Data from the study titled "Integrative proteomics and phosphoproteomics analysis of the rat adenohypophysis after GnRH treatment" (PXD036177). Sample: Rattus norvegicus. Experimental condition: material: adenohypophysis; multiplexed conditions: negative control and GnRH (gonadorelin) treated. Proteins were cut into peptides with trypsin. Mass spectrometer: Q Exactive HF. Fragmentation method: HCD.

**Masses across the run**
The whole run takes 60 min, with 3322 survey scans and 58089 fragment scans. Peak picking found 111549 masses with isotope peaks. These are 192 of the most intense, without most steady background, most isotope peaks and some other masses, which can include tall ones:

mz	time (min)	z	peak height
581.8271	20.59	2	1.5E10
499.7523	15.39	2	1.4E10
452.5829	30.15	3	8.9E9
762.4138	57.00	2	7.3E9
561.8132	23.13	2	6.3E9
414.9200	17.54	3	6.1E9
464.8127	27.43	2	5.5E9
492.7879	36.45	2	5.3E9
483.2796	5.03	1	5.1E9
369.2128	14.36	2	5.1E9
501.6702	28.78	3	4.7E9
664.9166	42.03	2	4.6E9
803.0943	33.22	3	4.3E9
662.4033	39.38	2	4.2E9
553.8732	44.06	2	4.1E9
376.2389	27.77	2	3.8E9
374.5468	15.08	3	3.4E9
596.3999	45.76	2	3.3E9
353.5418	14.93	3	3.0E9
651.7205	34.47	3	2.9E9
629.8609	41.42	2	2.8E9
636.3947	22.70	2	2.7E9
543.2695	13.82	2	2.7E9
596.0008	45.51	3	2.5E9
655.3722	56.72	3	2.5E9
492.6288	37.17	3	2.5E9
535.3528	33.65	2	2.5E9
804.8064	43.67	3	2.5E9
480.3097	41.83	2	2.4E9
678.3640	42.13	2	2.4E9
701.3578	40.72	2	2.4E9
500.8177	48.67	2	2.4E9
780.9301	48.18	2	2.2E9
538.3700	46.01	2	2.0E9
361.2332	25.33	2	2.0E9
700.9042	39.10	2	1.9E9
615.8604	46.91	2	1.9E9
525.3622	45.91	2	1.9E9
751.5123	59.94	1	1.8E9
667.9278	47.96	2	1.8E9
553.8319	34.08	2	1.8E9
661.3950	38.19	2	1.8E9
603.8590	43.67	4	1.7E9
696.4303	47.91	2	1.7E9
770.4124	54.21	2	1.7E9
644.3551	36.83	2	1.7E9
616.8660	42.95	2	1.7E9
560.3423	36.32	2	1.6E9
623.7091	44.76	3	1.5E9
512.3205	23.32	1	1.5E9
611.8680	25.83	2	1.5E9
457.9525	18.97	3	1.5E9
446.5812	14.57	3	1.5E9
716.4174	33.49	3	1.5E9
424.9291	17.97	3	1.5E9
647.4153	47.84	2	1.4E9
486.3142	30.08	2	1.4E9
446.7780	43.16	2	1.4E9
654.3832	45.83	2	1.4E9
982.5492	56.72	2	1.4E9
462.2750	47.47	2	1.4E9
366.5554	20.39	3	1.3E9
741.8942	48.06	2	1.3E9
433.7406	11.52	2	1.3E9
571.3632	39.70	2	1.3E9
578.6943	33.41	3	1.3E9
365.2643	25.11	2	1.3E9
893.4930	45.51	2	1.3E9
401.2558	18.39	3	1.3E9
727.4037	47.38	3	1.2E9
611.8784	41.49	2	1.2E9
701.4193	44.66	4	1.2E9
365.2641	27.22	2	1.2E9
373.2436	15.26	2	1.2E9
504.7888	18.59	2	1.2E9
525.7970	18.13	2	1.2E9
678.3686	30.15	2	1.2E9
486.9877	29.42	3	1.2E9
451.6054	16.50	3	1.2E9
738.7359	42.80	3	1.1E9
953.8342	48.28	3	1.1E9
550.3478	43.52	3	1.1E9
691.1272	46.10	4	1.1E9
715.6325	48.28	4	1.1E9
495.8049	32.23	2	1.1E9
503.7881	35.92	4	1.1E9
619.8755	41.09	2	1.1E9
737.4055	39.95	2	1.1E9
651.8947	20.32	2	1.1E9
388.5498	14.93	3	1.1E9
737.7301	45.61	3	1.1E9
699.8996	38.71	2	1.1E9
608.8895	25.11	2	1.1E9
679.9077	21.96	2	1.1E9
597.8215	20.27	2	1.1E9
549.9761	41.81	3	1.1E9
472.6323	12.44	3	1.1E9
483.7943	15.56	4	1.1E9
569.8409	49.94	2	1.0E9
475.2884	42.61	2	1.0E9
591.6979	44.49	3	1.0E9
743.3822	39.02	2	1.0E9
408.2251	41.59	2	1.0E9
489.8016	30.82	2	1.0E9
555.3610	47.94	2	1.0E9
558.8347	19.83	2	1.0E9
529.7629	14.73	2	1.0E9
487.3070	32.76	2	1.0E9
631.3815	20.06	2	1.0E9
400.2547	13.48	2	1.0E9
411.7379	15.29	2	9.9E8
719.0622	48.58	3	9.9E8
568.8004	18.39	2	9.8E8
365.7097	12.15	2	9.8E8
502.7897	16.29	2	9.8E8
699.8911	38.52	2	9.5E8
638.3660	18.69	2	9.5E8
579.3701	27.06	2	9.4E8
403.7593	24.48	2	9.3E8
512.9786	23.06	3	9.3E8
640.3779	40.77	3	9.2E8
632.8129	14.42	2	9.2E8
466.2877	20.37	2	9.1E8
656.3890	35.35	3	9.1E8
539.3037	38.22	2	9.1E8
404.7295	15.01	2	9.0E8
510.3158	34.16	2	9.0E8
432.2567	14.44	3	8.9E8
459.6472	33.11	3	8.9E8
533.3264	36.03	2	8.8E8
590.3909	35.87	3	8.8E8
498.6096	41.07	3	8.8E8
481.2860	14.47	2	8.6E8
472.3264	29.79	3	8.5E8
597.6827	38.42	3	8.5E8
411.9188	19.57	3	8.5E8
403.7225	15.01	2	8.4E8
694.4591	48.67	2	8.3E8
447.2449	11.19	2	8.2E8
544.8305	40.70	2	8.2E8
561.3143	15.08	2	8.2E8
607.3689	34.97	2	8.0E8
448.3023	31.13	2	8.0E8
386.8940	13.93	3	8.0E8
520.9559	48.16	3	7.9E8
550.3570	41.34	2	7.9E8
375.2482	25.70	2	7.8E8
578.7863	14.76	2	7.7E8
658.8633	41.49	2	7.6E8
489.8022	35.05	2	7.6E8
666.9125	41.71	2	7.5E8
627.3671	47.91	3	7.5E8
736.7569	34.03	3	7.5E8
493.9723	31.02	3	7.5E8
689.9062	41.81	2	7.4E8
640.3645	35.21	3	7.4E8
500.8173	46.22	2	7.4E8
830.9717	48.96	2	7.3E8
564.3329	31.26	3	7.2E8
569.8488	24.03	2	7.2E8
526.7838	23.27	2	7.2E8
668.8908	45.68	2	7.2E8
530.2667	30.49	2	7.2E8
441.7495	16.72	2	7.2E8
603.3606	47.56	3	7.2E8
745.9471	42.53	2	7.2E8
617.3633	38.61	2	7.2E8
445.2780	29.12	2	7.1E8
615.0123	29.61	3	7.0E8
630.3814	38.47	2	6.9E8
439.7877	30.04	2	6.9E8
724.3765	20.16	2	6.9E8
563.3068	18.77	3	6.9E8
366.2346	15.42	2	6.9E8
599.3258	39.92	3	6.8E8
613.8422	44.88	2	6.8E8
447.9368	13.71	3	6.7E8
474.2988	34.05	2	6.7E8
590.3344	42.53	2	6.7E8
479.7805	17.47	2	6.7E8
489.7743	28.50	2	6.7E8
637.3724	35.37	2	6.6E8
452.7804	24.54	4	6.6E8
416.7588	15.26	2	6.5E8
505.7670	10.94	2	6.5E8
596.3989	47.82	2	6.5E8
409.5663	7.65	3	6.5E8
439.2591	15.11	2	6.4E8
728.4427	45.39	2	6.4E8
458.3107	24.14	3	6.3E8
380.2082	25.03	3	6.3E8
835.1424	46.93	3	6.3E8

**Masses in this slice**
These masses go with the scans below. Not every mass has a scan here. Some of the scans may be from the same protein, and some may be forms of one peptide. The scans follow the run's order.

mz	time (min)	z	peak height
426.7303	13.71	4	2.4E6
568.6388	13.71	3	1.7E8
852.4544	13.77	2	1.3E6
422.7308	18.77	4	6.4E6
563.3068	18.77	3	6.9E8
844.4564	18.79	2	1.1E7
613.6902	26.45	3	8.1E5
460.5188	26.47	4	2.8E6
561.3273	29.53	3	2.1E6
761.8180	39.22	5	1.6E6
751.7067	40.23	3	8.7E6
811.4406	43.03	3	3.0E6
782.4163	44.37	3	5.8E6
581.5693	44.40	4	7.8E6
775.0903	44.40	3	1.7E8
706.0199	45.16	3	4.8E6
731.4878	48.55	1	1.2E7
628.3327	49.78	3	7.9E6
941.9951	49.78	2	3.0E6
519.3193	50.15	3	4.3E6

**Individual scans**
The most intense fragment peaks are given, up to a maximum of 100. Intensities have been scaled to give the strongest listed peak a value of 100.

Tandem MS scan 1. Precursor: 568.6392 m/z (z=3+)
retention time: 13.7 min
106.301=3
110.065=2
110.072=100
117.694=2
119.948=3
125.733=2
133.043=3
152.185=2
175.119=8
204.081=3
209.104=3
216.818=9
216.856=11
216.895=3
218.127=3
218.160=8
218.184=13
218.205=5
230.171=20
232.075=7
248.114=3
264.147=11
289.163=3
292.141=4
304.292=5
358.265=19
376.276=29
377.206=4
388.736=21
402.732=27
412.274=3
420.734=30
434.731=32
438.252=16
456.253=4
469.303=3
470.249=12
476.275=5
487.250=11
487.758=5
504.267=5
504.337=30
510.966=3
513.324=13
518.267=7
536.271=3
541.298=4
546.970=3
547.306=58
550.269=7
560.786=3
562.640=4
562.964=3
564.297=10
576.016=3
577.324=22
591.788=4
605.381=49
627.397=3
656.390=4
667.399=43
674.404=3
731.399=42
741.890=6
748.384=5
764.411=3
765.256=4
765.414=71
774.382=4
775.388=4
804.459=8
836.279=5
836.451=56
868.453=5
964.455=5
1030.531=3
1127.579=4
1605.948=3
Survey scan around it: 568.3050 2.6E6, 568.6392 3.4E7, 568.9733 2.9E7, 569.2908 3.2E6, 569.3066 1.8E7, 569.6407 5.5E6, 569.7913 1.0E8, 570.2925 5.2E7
Ions assigned:
376.276 y1
504.337 y2
605.381 y3
765.414 y4
836.451 y5
1030.531 y7
1127.579 y8
564.297 y8^2
377.206 b1
476.275 b2
577.324 b3
731.399 b5
868.453 b6
434.731 b6^2
470.249 b7^2
550.269 b8^2
358.265 y1-H2O
748.384 y4-NH3
412.274 b2-CH4SO
513.324 b3-CH4SO
667.399 b5-CH4SO
804.459 b6-CH4SO
591.788 b9-H2O^2
547.306 prec-CH4SO^3
562.640 prec-H2O^3
562.964 prec-NH3^3
204.081 int(AC[Carbamidomethyl]-CO)
209.104 int(HA)
232.075 int(AC[Carbamidomethyl])
292.141 int(PGH)
110.072 imm(H)
133.043 imm(C(cam))
230.171 whole tag
Peptide: [TMT6plex]-M[Oxidation]VTPGHAC[Carbamidomethyl]TQK[TMT6plex] (0.99)
From: Fructose-bisphosphate aldolase A (Aldoa, P05065)

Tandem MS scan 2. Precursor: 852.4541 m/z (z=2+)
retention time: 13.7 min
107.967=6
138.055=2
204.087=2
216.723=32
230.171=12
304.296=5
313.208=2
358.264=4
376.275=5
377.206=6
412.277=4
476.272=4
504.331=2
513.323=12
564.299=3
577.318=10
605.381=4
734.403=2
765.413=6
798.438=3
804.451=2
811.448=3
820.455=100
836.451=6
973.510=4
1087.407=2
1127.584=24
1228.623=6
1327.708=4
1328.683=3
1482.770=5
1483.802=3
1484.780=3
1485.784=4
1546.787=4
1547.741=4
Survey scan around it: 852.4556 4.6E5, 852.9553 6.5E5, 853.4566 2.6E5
Same neutral mass as scan 1, in a different charge state and at about the same time. The peaks in common include scan 1's b3, y1, y2, y3, y4, y5, y8 and y8^2.
Ions assigned:
376.275 y1
504.331 y2
605.381 y3
765.413 y4
836.451 y5
973.510 y6
1127.584 y8
564.299 y8^2
1228.623 y9
1327.708 y10
377.206 b1
476.272 b2
577.318 b3
358.264 y1-H2O
412.277 b2-CH4SO
513.323 b3-CH4SO
804.451 b6-CH4SO
820.455 prec-CH4SO^2
230.171 whole tag
Peptide: [TMT6plex]-M[Oxidation]VTPGHAC[Carbamidomethyl]TQK[TMT6plex] (0.99)
From: Fructose-bisphosphate aldolase A (Aldoa, P05065)

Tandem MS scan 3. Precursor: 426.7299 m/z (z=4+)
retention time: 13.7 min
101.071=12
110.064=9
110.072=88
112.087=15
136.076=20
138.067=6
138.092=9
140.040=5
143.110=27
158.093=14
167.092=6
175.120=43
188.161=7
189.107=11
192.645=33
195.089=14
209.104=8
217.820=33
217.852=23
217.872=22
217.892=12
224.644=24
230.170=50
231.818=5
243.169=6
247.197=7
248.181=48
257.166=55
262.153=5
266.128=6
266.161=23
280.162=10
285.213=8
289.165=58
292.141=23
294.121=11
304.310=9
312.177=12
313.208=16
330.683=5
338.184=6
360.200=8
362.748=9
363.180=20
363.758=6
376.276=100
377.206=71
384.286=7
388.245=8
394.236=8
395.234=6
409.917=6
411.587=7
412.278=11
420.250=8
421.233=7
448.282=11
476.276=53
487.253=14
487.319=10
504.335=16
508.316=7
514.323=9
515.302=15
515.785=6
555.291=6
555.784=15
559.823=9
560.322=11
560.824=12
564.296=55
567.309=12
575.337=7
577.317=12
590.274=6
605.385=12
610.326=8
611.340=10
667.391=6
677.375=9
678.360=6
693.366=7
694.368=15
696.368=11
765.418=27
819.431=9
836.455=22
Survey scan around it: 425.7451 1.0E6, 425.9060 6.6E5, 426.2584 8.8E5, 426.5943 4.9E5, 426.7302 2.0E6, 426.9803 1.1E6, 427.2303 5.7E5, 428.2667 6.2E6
The same neutral mass as scan 2, at another charge and at about the same time. Recurring here: that scan's b2, b3, y1, y2, y3, y4, y5 and y8^2.
Ions assigned:
376.276 y1
504.335 y2
605.385 y3
765.418 y4
836.455 y5
487.253 y6^2
564.296 y8^2
377.206 b1
476.276 b2
577.317 b3
819.431 y5-NH3
555.291 y8-H2O^2
555.784 y8-NH3^2
412.278 b2-CH4SO
448.282 a2
292.141 int(PGH)
363.180 int(PGHA)
101.071 imm(Q)
110.072 imm(H)
230.170 whole tag
Peptide: [TMT6plex]-M[Oxidation]VTPGHAC[Carbamidomethyl]TQK[TMT6plex] (0.99)
From: Fructose-bisphosphate aldolase A (Aldoa, P05065)

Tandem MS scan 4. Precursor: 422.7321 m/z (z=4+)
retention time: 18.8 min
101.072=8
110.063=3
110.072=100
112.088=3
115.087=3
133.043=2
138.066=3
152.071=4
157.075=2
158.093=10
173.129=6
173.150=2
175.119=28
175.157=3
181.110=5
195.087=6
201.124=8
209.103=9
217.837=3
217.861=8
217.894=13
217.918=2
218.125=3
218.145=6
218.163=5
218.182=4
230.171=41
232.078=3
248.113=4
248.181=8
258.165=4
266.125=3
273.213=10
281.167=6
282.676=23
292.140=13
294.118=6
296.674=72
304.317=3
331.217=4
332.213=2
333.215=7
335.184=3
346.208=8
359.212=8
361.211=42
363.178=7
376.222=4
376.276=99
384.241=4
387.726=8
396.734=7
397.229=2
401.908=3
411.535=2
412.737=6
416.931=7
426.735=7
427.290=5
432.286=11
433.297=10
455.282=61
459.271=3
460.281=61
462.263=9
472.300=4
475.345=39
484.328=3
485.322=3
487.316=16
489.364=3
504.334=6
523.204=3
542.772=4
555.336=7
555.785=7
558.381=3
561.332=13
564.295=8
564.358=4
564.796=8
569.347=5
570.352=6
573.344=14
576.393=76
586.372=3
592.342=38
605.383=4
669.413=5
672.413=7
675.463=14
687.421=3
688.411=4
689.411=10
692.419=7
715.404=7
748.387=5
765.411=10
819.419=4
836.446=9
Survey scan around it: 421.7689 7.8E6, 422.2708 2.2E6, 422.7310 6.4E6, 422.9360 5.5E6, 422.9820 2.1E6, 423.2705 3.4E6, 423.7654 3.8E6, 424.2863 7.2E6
Against scan 3, this peptide measures about 15.99 Da lighter. Recurring here: that scan's y1, y2, y3, y4, y5 and y8^2. Moved by the same mass: that scan's b1 to 361.211, b2 to 460.281, b3 to 561.332.
Ions assigned:
376.276 y1
504.334 y2
605.383 y3
765.411 y4
836.446 y5
564.295 y8^2
361.211 b1
460.281 b2
561.332 b3
715.404 b5
426.735 b6^2
748.387 y4-NH3
819.419 y5-NH3
555.785 y8-NH3^2
333.215 a1
432.286 a2
266.125 int(GHA)
292.140 int(PGH)
363.178 int(PGHA)
101.072 imm(Q)
110.072 imm(H)
133.043 imm(C(cam))
230.171 whole tag
564.796 y8^2 iso1
Peptide: [TMT6plex]-MVTPGHAC[Carbamidomethyl]TQK[TMT6plex] (0.99)
From: Fructose-bisphosphate aldolase A (Aldoa, P05065)

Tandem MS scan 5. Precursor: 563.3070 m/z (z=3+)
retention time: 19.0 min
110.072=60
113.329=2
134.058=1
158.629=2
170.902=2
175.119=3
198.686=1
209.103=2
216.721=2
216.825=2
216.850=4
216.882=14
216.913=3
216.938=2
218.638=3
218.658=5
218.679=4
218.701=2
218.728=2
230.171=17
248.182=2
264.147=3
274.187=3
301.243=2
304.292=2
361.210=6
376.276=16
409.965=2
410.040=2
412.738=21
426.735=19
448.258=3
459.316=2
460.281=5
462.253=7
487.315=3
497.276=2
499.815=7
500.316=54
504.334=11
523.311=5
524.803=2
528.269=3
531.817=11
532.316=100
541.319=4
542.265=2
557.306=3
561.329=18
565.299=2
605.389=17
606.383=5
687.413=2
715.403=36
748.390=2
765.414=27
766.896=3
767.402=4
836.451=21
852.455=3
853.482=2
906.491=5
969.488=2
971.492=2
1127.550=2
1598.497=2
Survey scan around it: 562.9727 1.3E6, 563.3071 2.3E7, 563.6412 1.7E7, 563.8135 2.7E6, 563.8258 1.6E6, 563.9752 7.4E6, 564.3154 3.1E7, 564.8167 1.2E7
Same neutral mass as scan 4, in a different charge state and at about the same time. The peaks in common include that scan's b3, b5, b6^2, y1, y2, y3, y4 and y5.
Ions assigned:
376.276 y1
504.334 y2
605.389 y3
765.414 y4
836.451 y5
361.210 b1
460.281 b2
561.329 b3
715.403 b5
852.455 b6
426.735 b6^2
462.253 b7^2
542.265 b8^2
487.315 y2-NH3
748.390 y4-NH3
557.306 prec-H2O^3
209.103 int(HA)
110.072 imm(H)
230.171 whole tag
Peptide: [TMT6plex]-MVTPGHAC[Carbamidomethyl]TQK[TMT6plex] (0.99)
From: Fructose-bisphosphate aldolase A (Aldoa, P05065)

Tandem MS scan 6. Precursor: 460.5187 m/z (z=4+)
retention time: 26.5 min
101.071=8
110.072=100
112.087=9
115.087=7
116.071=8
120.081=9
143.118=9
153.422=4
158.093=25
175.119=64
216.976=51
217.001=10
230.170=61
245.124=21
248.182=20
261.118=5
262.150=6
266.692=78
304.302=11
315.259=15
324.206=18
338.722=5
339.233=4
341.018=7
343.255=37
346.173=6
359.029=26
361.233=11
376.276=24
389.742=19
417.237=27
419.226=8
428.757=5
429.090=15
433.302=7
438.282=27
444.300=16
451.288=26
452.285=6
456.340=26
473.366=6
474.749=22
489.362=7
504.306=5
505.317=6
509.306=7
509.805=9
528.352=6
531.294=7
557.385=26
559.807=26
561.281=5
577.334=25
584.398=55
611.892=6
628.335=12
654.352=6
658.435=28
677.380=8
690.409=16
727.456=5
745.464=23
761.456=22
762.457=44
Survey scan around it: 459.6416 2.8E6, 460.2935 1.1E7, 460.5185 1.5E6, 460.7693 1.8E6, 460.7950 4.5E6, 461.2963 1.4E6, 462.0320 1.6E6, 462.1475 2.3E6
Ions assigned:
175.119 y1
266.692 y2^2
324.206 y3^2
417.237 y5^2
474.749 y6^2
531.294 y7^2
559.807 y8^2
628.335 y9^2
419.226 y9^3
343.255 b1
456.340 b2
584.398 b3
361.233 b4^2
389.742 b5^2
654.352 b10^2
158.093 y1-NH3
761.456 b5-NH3
315.259 a1
101.071 imm(Q)
110.072 imm(H)
112.087 imm(R-NH3)
230.170 whole tag
Peptide: [TMT6plex]-LLQHGIN[Deamidated]ADDK[TMT6plex]R (0.98)
From: Importin 9 (Ipo9, D4A857)

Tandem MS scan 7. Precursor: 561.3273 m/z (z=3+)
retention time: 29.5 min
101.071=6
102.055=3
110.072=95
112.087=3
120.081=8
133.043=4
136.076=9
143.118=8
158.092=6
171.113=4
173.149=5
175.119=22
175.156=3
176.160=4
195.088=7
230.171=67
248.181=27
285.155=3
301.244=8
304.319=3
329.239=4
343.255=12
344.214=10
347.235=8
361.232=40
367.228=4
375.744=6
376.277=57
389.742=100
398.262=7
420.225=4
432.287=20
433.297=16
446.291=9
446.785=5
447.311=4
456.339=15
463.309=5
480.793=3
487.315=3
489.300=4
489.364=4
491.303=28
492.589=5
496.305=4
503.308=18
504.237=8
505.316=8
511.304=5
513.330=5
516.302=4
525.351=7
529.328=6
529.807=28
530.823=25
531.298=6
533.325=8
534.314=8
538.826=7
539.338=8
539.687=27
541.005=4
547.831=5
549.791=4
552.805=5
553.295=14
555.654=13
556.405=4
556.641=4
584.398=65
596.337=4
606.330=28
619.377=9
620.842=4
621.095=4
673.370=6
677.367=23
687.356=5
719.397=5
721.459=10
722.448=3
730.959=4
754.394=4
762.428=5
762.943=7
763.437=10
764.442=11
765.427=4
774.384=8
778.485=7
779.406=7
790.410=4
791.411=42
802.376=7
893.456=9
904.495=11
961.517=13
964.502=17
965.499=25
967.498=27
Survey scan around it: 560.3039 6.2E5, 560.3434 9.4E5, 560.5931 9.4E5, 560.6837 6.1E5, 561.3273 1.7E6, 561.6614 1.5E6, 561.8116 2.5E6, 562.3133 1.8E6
Compared with scan 6, the neutral mass is about 157.09 Da lighter. Shared peaks include scan 6's b1, b2, b3, b4^2 and b5^2. Shifted by that mass, divided by the ion's charge: that scan's y9^2 to 549.791 (y8^2 here).
Ions assigned:
376.277 y1
491.303 y2
606.330 y3
677.367 y4
791.411 y5
904.495 y6
961.517 y7
549.791 y8^2
343.255 b1
456.339 b2
584.398 b3
721.459 b4
361.232 b4^2
778.485 b5
389.742 b5^2
503.308 b7^2
538.826 b8^2
596.337 b9^2
774.384 y5-NH3
556.405 a3
555.654 prec-NH3^3
143.118 int(GI-CO)
171.113 int(GI)
195.088 int(HG)
285.155 int(GIN)
101.071 imm(Q)
110.072 imm(H)
230.171 whole tag
Peptide: [TMT6plex]-LLQHGINADDK[TMT6plex] (0.99)
From: Importin 9 (Ipo9, D4A857)

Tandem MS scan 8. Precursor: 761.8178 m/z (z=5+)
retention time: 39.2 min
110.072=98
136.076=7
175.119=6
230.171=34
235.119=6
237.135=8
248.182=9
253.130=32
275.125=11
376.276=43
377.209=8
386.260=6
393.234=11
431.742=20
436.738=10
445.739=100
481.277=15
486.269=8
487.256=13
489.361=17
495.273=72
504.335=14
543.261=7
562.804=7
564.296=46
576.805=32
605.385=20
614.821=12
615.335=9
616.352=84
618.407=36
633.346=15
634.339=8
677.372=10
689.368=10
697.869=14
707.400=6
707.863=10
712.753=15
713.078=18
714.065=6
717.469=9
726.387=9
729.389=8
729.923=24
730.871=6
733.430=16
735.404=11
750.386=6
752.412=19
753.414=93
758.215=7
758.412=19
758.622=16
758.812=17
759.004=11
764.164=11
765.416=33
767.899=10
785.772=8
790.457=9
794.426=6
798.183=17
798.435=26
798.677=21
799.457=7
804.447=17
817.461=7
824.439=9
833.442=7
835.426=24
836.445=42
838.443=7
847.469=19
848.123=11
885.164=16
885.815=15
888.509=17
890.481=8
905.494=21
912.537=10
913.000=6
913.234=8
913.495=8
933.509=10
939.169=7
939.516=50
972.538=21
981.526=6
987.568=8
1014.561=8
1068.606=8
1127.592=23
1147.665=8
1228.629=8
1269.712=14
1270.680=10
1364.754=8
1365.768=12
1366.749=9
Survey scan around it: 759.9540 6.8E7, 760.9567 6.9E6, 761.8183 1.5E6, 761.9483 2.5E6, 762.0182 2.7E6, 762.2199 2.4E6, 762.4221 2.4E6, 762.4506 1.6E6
Compared with scan 4, the neutral mass is about 2117.15 Da heavier. The peaks in common include that scan's y1, y2, y3, y4, y5 and y8^2.
Ions assigned:
376.276 y1
504.335 y2
605.385 y3
765.416 y4
836.445 y5
487.256 y6^2
1127.592 y8
564.296 y8^2
1228.629 y9
614.821 y9^2
835.426 y13^2
714.065 y15^3
804.447 y18^3
1270.680 y19^2
847.469 y19^3
885.164 y20^3
939.516 y21^3
972.538 y22^3
616.352 b4
753.414 b5
377.209 b5^2
890.481 b6
445.739 b6^2
495.273 b7^2
576.805 b8^2
633.346 b9^2
697.869 b10^2
726.387 b11^2
833.442 b13^2
1068.606 b15^2
712.753 b15^3
735.404 b5-H2O
436.738 b6-H2O^2
486.269 b7-H2O^2
767.899 b12-H2O^2
824.439 b13-H2O^2
758.215 prec-H2O^5
758.412 prec-NH3^5
237.135 int(HV)
275.125 int(HH)
543.261 int(PNMVT)
110.072 imm(H)
136.076 imm(Y)
230.171 whole tag
Peptide: [TMT6plex]-ALSDHHVYLEGTLLK[TMT6plex]PNMVTPGHAC[Carbamidomethyl]TQK[TMT6plex] (0.99)
From: Fructose-bisphosphate aldolase A (Aldoa, P05065)

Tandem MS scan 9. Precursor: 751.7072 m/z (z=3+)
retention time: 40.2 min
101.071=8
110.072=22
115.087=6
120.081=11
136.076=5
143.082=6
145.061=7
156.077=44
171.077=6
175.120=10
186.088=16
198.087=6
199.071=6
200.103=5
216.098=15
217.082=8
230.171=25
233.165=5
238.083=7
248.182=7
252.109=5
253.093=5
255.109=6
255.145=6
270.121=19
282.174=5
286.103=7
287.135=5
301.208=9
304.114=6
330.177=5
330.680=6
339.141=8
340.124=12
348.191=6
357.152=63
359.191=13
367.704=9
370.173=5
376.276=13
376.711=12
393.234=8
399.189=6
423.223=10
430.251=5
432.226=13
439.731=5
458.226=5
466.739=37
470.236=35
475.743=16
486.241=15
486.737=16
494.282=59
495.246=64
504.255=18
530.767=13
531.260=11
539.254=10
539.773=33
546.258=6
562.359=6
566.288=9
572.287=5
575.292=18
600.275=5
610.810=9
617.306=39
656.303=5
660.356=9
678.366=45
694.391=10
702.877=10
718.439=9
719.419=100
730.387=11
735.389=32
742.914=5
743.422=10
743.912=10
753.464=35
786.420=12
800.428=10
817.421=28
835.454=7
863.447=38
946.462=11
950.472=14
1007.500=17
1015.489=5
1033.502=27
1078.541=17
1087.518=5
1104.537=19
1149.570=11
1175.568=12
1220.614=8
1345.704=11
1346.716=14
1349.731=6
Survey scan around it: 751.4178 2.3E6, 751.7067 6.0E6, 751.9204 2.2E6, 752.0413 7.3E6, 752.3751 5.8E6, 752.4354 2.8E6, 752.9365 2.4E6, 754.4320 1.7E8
Ions assigned:
156.077 y1
270.121 y2
357.152 y3
470.236 y4
617.306 y5
730.387 y6
817.421 y7
946.462 y8
1033.502 y9
1104.537 y10
1175.568 y11
393.234 b1
494.282 b2
678.366 b4
735.389 b5
863.447 b6
950.472 b7
1007.500 b8
1078.541 b9
1149.570 b10
1220.614 b11
252.109 y2-H2O
253.093 y2-NH3
339.141 y3-H2O
340.124 y3-NH3
600.275 y5-NH3
1015.489 y9-H2O
660.356 b4-H2O
835.454 a6
115.087 int(AA-CO)
143.082 int(AA)
145.061 int(SG)
186.088 int(GQ)
198.087 int(QS-H2O)
199.071 int(SE-H2O)
200.103 int(GAA)
216.098 int(QS)
217.082 int(SE)
286.103 int(SES-H2O)
287.135 int(SGAA)
304.114 int(SES)
348.191 int(SLF)
370.173 int(PSGQ)
101.071 imm(Q)
110.072 imm(H)
120.081 imm(F)
136.076 imm(Y)
230.171 whole tag
Peptide: [TMT6plex]-YTPSGQSGAAASESLFISNH (0.99)
From: Fructose-bisphosphate aldolase A (Aldoa, P05065)

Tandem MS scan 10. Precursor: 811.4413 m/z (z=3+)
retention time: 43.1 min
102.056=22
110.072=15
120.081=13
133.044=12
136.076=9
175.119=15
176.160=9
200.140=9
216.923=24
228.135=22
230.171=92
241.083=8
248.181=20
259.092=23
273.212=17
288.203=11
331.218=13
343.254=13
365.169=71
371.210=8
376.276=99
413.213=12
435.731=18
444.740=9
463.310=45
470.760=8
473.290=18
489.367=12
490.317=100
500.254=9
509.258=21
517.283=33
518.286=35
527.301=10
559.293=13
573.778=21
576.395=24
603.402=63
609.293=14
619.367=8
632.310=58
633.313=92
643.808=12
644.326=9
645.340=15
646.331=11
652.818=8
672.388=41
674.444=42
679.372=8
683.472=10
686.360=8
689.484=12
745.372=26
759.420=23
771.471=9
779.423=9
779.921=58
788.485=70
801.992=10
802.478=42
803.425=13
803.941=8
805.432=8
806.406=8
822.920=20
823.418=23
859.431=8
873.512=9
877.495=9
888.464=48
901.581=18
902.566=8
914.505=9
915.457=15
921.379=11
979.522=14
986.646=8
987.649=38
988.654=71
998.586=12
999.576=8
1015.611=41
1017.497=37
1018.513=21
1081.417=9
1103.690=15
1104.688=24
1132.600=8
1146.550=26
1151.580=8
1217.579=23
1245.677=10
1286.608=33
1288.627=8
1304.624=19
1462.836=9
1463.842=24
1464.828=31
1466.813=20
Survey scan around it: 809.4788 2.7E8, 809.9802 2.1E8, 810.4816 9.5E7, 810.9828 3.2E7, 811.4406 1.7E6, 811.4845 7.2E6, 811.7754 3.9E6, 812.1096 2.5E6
Ions assigned:
376.276 y1
490.317 y2
603.402 y3
674.444 y4
788.485 y5
1015.611 y7
343.254 b1
672.388 b5
759.420 b6
888.464 b7
1017.497 b8
1146.550 b9
1217.579 b10
1304.624 b11
473.290 y2-NH3
998.586 y7-NH3
1286.608 b11-H2O
805.432 prec-H2O^3
413.213 int(NLNA)
102.056 imm(E)
230.171 whole tag
Peptide: [TMT6plex]-LSGGQSEEEASINLNAINK[TMT6plex] (0.99)
From: Fructose-bisphosphate aldolase A (Aldoa, P05065)

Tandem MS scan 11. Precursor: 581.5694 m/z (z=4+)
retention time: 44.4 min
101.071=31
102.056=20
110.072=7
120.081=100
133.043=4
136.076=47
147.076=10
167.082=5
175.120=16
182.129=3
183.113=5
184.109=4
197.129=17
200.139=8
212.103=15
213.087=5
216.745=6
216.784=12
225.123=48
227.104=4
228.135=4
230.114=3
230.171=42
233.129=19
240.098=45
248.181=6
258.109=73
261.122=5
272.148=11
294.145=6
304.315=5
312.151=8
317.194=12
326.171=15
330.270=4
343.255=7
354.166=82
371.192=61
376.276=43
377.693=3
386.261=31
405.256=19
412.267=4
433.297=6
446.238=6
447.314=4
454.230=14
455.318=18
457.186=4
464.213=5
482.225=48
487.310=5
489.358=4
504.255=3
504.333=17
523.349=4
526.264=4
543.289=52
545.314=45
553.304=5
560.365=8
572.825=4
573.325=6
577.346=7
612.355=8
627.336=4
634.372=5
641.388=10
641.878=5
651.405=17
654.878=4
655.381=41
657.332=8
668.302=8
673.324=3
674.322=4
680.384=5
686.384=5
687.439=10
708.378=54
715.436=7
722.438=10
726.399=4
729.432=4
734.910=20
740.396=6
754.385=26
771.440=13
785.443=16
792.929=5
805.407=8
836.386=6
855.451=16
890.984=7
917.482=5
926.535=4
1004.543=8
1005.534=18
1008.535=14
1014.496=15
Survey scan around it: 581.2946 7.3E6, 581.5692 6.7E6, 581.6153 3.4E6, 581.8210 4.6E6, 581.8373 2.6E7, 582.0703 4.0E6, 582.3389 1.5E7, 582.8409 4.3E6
Ions assigned:
175.120 y1
317.194 y3
446.238 y4
543.289 y5
272.148 y5^2
657.332 y6
754.385 y7
377.693 y7^2
1014.496 y9
686.384 y10^2
734.910 y11^2
343.255 b1
545.314 b3
708.378 b4
855.451 b5
655.381 b7^2
785.443 b9^2
890.984 b11^2
526.264 y5-NH3
726.399 y11-NH3^2
680.384 a4
715.436 int(PK[TMT6plex]PY)
926.535 int(PK[TMT6plex]PYPN)
102.056 imm(E)
120.081 imm(F)
136.076 imm(Y)
230.171 whole tag
Peptide: [TMT6plex]-LSDYFPK[TMT6plex]PYPNPEAAR (0.99)
From: Cytochrome c-1 (Cyc1, D3ZFQ8)

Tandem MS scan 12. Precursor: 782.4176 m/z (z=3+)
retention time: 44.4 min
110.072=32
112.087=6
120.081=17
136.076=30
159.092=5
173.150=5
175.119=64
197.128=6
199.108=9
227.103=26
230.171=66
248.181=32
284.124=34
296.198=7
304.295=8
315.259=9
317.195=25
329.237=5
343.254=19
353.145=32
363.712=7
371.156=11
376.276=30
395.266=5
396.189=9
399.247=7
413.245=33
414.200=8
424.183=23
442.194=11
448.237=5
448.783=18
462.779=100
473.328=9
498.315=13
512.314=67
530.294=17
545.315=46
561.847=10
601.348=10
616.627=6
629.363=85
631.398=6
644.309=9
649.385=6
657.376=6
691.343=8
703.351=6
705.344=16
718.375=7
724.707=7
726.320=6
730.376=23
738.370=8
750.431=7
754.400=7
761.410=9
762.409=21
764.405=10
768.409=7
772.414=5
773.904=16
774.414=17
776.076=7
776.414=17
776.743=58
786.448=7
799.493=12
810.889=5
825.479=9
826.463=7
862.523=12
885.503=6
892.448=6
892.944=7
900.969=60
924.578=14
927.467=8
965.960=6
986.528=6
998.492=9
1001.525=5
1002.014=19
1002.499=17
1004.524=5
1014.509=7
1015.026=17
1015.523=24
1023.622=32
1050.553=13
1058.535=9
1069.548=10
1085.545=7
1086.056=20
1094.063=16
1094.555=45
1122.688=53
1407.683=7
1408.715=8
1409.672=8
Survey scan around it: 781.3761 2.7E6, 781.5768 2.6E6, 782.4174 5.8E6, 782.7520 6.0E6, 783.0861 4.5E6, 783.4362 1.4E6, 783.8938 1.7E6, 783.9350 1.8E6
Ions assigned: none made
Peptide: none found

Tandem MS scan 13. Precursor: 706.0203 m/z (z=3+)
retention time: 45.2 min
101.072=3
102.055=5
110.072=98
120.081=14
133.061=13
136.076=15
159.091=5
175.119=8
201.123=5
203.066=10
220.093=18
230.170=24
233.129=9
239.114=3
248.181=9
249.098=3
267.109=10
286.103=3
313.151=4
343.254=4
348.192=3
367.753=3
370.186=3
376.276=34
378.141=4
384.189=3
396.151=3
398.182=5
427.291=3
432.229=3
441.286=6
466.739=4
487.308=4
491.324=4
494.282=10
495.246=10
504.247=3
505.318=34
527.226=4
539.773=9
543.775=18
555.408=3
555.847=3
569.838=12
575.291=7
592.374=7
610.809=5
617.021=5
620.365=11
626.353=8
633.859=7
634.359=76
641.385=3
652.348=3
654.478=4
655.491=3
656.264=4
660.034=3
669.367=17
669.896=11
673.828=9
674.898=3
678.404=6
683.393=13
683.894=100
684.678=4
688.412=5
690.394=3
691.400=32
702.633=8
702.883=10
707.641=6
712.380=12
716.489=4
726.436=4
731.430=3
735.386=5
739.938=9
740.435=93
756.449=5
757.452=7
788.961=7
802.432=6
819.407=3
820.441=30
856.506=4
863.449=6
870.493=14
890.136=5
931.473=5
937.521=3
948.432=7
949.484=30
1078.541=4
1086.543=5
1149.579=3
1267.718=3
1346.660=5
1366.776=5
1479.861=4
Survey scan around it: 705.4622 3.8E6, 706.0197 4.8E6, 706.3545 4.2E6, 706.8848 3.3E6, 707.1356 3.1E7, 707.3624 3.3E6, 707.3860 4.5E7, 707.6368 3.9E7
Relative to scan 9, the neutral mass is about 137.06 Da lighter. Shared peaks include scan 9's b2, b5, b6, b9 and b10. Moved by the same mass: that scan's y2 to 133.061 (y1 here), y3 to 220.093 (y2 here).
Ions assigned:
133.061 y1
220.093 y2
494.282 b2
735.386 b5
863.449 b6
1078.541 b9
1149.579 b10
203.066 y2-NH3
101.072 imm(Q)
102.055 imm(E)
120.081 imm(F)
136.076 imm(Y)
230.170 whole tag
Peptide: [TMT6plex]-YTPSGQSGAAASESLFISN (0.90)
From: Fructose-bisphosphate aldolase A (Aldoa, P05065)

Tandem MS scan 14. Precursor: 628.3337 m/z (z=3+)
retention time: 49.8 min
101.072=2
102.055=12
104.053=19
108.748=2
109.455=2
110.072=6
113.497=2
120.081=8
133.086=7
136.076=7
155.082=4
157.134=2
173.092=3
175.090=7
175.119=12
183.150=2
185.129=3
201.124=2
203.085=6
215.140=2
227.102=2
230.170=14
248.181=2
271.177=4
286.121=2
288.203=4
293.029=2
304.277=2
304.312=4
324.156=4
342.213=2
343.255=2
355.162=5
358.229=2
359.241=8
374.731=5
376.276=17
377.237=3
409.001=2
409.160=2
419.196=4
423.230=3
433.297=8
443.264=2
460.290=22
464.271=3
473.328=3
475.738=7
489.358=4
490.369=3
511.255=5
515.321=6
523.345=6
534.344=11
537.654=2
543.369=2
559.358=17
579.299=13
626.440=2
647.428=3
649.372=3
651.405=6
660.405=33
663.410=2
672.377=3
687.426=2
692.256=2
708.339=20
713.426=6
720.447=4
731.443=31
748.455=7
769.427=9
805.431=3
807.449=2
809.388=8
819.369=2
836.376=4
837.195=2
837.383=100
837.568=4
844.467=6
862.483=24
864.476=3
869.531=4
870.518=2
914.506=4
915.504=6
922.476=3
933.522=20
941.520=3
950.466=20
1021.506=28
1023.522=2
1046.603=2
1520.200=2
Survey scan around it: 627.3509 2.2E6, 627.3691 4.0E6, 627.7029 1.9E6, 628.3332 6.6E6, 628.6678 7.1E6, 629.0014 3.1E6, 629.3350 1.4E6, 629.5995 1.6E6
Ions assigned:
175.119 y1
288.203 y2
359.241 y3
460.290 y4
559.358 y5
660.405 y6
731.443 y7
862.483 y8
933.522 y9
1046.603 y10
377.237 b1
464.271 b2
579.299 b3
708.339 b4
837.383 b5
950.466 b6
1021.506 b7
271.177 y2-NH3
342.213 y3-NH3
443.264 y4-NH3
713.426 y7-H2O
844.467 y8-H2O
423.230 y8-NH3^2
915.504 y9-H2O
819.369 b5-H2O
809.388 a5
922.476 a6
155.082 int(AT-H2O)
157.134 int(IA-CO)
173.092 int(AT)
175.090 int(AM-CO)
185.129 int(IA)
201.124 int(TV)
203.085 int(AM)
102.055 imm(E)
104.053 imm(M)
120.081 imm(F)
230.170 whole tag
Peptide: [TMT6plex]-FSN[Deamidated]EEIAMATVTALR (0.99)
From: Fructose-bisphosphate aldolase A (Aldoa, P05065)

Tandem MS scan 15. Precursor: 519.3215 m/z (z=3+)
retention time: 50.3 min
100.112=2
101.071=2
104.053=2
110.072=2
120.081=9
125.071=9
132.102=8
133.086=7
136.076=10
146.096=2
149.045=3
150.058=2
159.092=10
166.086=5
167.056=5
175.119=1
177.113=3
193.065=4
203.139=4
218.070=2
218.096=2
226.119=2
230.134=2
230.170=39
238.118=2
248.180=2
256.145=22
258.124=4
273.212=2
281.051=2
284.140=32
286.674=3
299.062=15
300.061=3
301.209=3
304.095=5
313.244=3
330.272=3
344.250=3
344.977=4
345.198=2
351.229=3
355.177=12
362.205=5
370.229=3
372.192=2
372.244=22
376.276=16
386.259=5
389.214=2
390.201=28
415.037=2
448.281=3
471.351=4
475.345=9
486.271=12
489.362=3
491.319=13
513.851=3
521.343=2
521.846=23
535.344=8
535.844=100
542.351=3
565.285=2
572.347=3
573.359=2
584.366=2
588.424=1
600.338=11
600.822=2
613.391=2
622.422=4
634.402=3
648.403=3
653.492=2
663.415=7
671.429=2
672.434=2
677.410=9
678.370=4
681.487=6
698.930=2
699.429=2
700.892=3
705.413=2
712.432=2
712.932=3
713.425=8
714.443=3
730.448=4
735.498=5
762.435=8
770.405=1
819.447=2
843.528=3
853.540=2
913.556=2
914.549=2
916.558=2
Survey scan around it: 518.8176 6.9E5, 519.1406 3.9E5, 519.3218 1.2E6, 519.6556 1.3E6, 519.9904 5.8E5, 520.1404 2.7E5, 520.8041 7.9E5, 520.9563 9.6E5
Ions assigned:
132.102 y1
203.139 y2
389.214 y3
486.271 y4
843.528 y5
390.201 b1
600.338 b3
713.425 b4
535.844 b5^2
584.366 b6^2
677.410 b7^2
712.932 b8^2
362.205 a1
572.347 a3
355.177 int(PWA)
681.487 int(PLLK[TMT6plex])
712.432 int(K[TMT6plex]PWA)
159.092 imm(W)
230.170 whole tag
Peptide: [TMT6plex]-C[Carbamidomethyl]PLLK[TMT6plex]PWAL (0.99)
From: Fructose-bisphosphate aldolase A (Aldoa, P05065)

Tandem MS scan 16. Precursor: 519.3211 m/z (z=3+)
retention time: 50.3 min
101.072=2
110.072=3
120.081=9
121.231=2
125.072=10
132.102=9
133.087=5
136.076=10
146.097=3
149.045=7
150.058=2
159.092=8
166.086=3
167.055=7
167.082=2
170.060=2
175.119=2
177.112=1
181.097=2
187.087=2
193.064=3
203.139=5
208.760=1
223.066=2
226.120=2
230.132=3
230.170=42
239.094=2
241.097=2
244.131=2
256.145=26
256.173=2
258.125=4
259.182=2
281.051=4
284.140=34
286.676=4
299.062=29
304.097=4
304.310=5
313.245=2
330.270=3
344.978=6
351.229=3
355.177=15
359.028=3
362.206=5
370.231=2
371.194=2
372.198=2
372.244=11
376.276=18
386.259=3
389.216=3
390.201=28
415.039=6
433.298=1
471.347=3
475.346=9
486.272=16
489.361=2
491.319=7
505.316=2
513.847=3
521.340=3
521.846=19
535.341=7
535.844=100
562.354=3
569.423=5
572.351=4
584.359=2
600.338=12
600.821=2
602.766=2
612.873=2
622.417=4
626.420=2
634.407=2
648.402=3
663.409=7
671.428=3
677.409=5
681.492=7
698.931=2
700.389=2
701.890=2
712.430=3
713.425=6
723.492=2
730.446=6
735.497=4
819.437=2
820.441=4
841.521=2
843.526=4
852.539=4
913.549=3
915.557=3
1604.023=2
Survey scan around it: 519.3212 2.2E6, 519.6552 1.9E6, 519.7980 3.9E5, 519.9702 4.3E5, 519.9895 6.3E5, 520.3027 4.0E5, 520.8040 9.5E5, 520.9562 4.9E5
The same precursor as scan 15 and at about the same time. The peaks in common include that scan's b4, b5^2, b7^2, y1, y2, y3, y4 and y5.
Ions assigned:
132.102 y1
203.139 y2
389.216 y3
486.272 y4
843.526 y5
390.201 b1
600.338 b3
713.425 b4
535.844 b5^2
677.409 b7^2
362.206 a1
355.177 int(PWA)
712.430 int(K[TMT6plex]PWA)
159.092 imm(W)
230.170 whole tag
Peptide: [TMT6plex]-C[Carbamidomethyl]PLLK[TMT6plex]PWAL (0.99)
From: Fructose-bisphosphate aldolase A (Aldoa, P05065)

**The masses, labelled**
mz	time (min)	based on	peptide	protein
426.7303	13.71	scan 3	[TMT6plex]-M[Oxidation]VTPGHAC[Carbamidomethyl]TQK[TMT6plex]	Aldoa
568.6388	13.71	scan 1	[TMT6plex]-M[Oxidation]VTPGHAC[Carbamidomethyl]TQK[TMT6plex]	Aldoa
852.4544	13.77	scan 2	[TMT6plex]-M[Oxidation]VTPGHAC[Carbamidomethyl]TQK[TMT6plex]	Aldoa
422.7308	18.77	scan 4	[TMT6plex]-MVTPGHAC[Carbamidomethyl]TQK[TMT6plex]	Aldoa
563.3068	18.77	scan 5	[TMT6plex]-MVTPGHAC[Carbamidomethyl]TQK[TMT6plex]	Aldoa
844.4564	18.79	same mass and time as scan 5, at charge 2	[TMT6plex]-MVTPGHAC[Carbamidomethyl]TQK[TMT6plex]	Aldoa
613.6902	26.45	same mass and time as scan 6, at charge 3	[TMT6plex]-LLQHGIN[Deamidated]ADDK[TMT6plex]R	Ipo9
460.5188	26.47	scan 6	[TMT6plex]-LLQHGIN[Deamidated]ADDK[TMT6plex]R	Ipo9
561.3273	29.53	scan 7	[TMT6plex]-LLQHGINADDK[TMT6plex]	Ipo9
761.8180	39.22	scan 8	[TMT6plex]-ALSDHHVYLEGTLLK[TMT6plex]PNMVTPGHAC[Carbamidomethyl]TQK[TMT6plex]	Aldoa
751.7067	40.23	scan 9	[TMT6plex]-YTPSGQSGAAASESLFISNH	Aldoa
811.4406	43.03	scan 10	[TMT6plex]-LSGGQSEEEASINLNAINK[TMT6plex]	Aldoa
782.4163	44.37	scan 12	unlabelled	-
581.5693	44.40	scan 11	[TMT6plex]-LSDYFPK[TMT6plex]PYPNPEAAR	Cyc1
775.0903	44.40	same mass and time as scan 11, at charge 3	[TMT6plex]-LSDYFPK[TMT6plex]PYPNPEAAR	Cyc1
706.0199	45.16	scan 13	[TMT6plex]-YTPSGQSGAAASESLFISN	Aldoa
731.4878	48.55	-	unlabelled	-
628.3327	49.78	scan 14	[TMT6plex]-FSN[Deamidated]EEIAMATVTALR	Aldoa
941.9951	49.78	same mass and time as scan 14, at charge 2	[TMT6plex]-FSN[Deamidated]EEIAMATVTALR	Aldoa
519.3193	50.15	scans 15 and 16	[TMT6plex]-C[Carbamidomethyl]PLLK[TMT6plex]PWAL	Aldoa

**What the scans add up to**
- Scans 1, 2, 3, 4, 5, 8, 9, 10, 13, 14, 15 and 16: 7 peptides of Fructose-bisphosphate aldolase A (Aldoa, P05065). These scans cover residues 216-258, 271-298 and 343-362 of its 364 residues.
- Scans 6 and 7: 2 peptides of Importin 9 (Ipo9, D4A857). These scans cover residues 866-877 of its 1041 residues.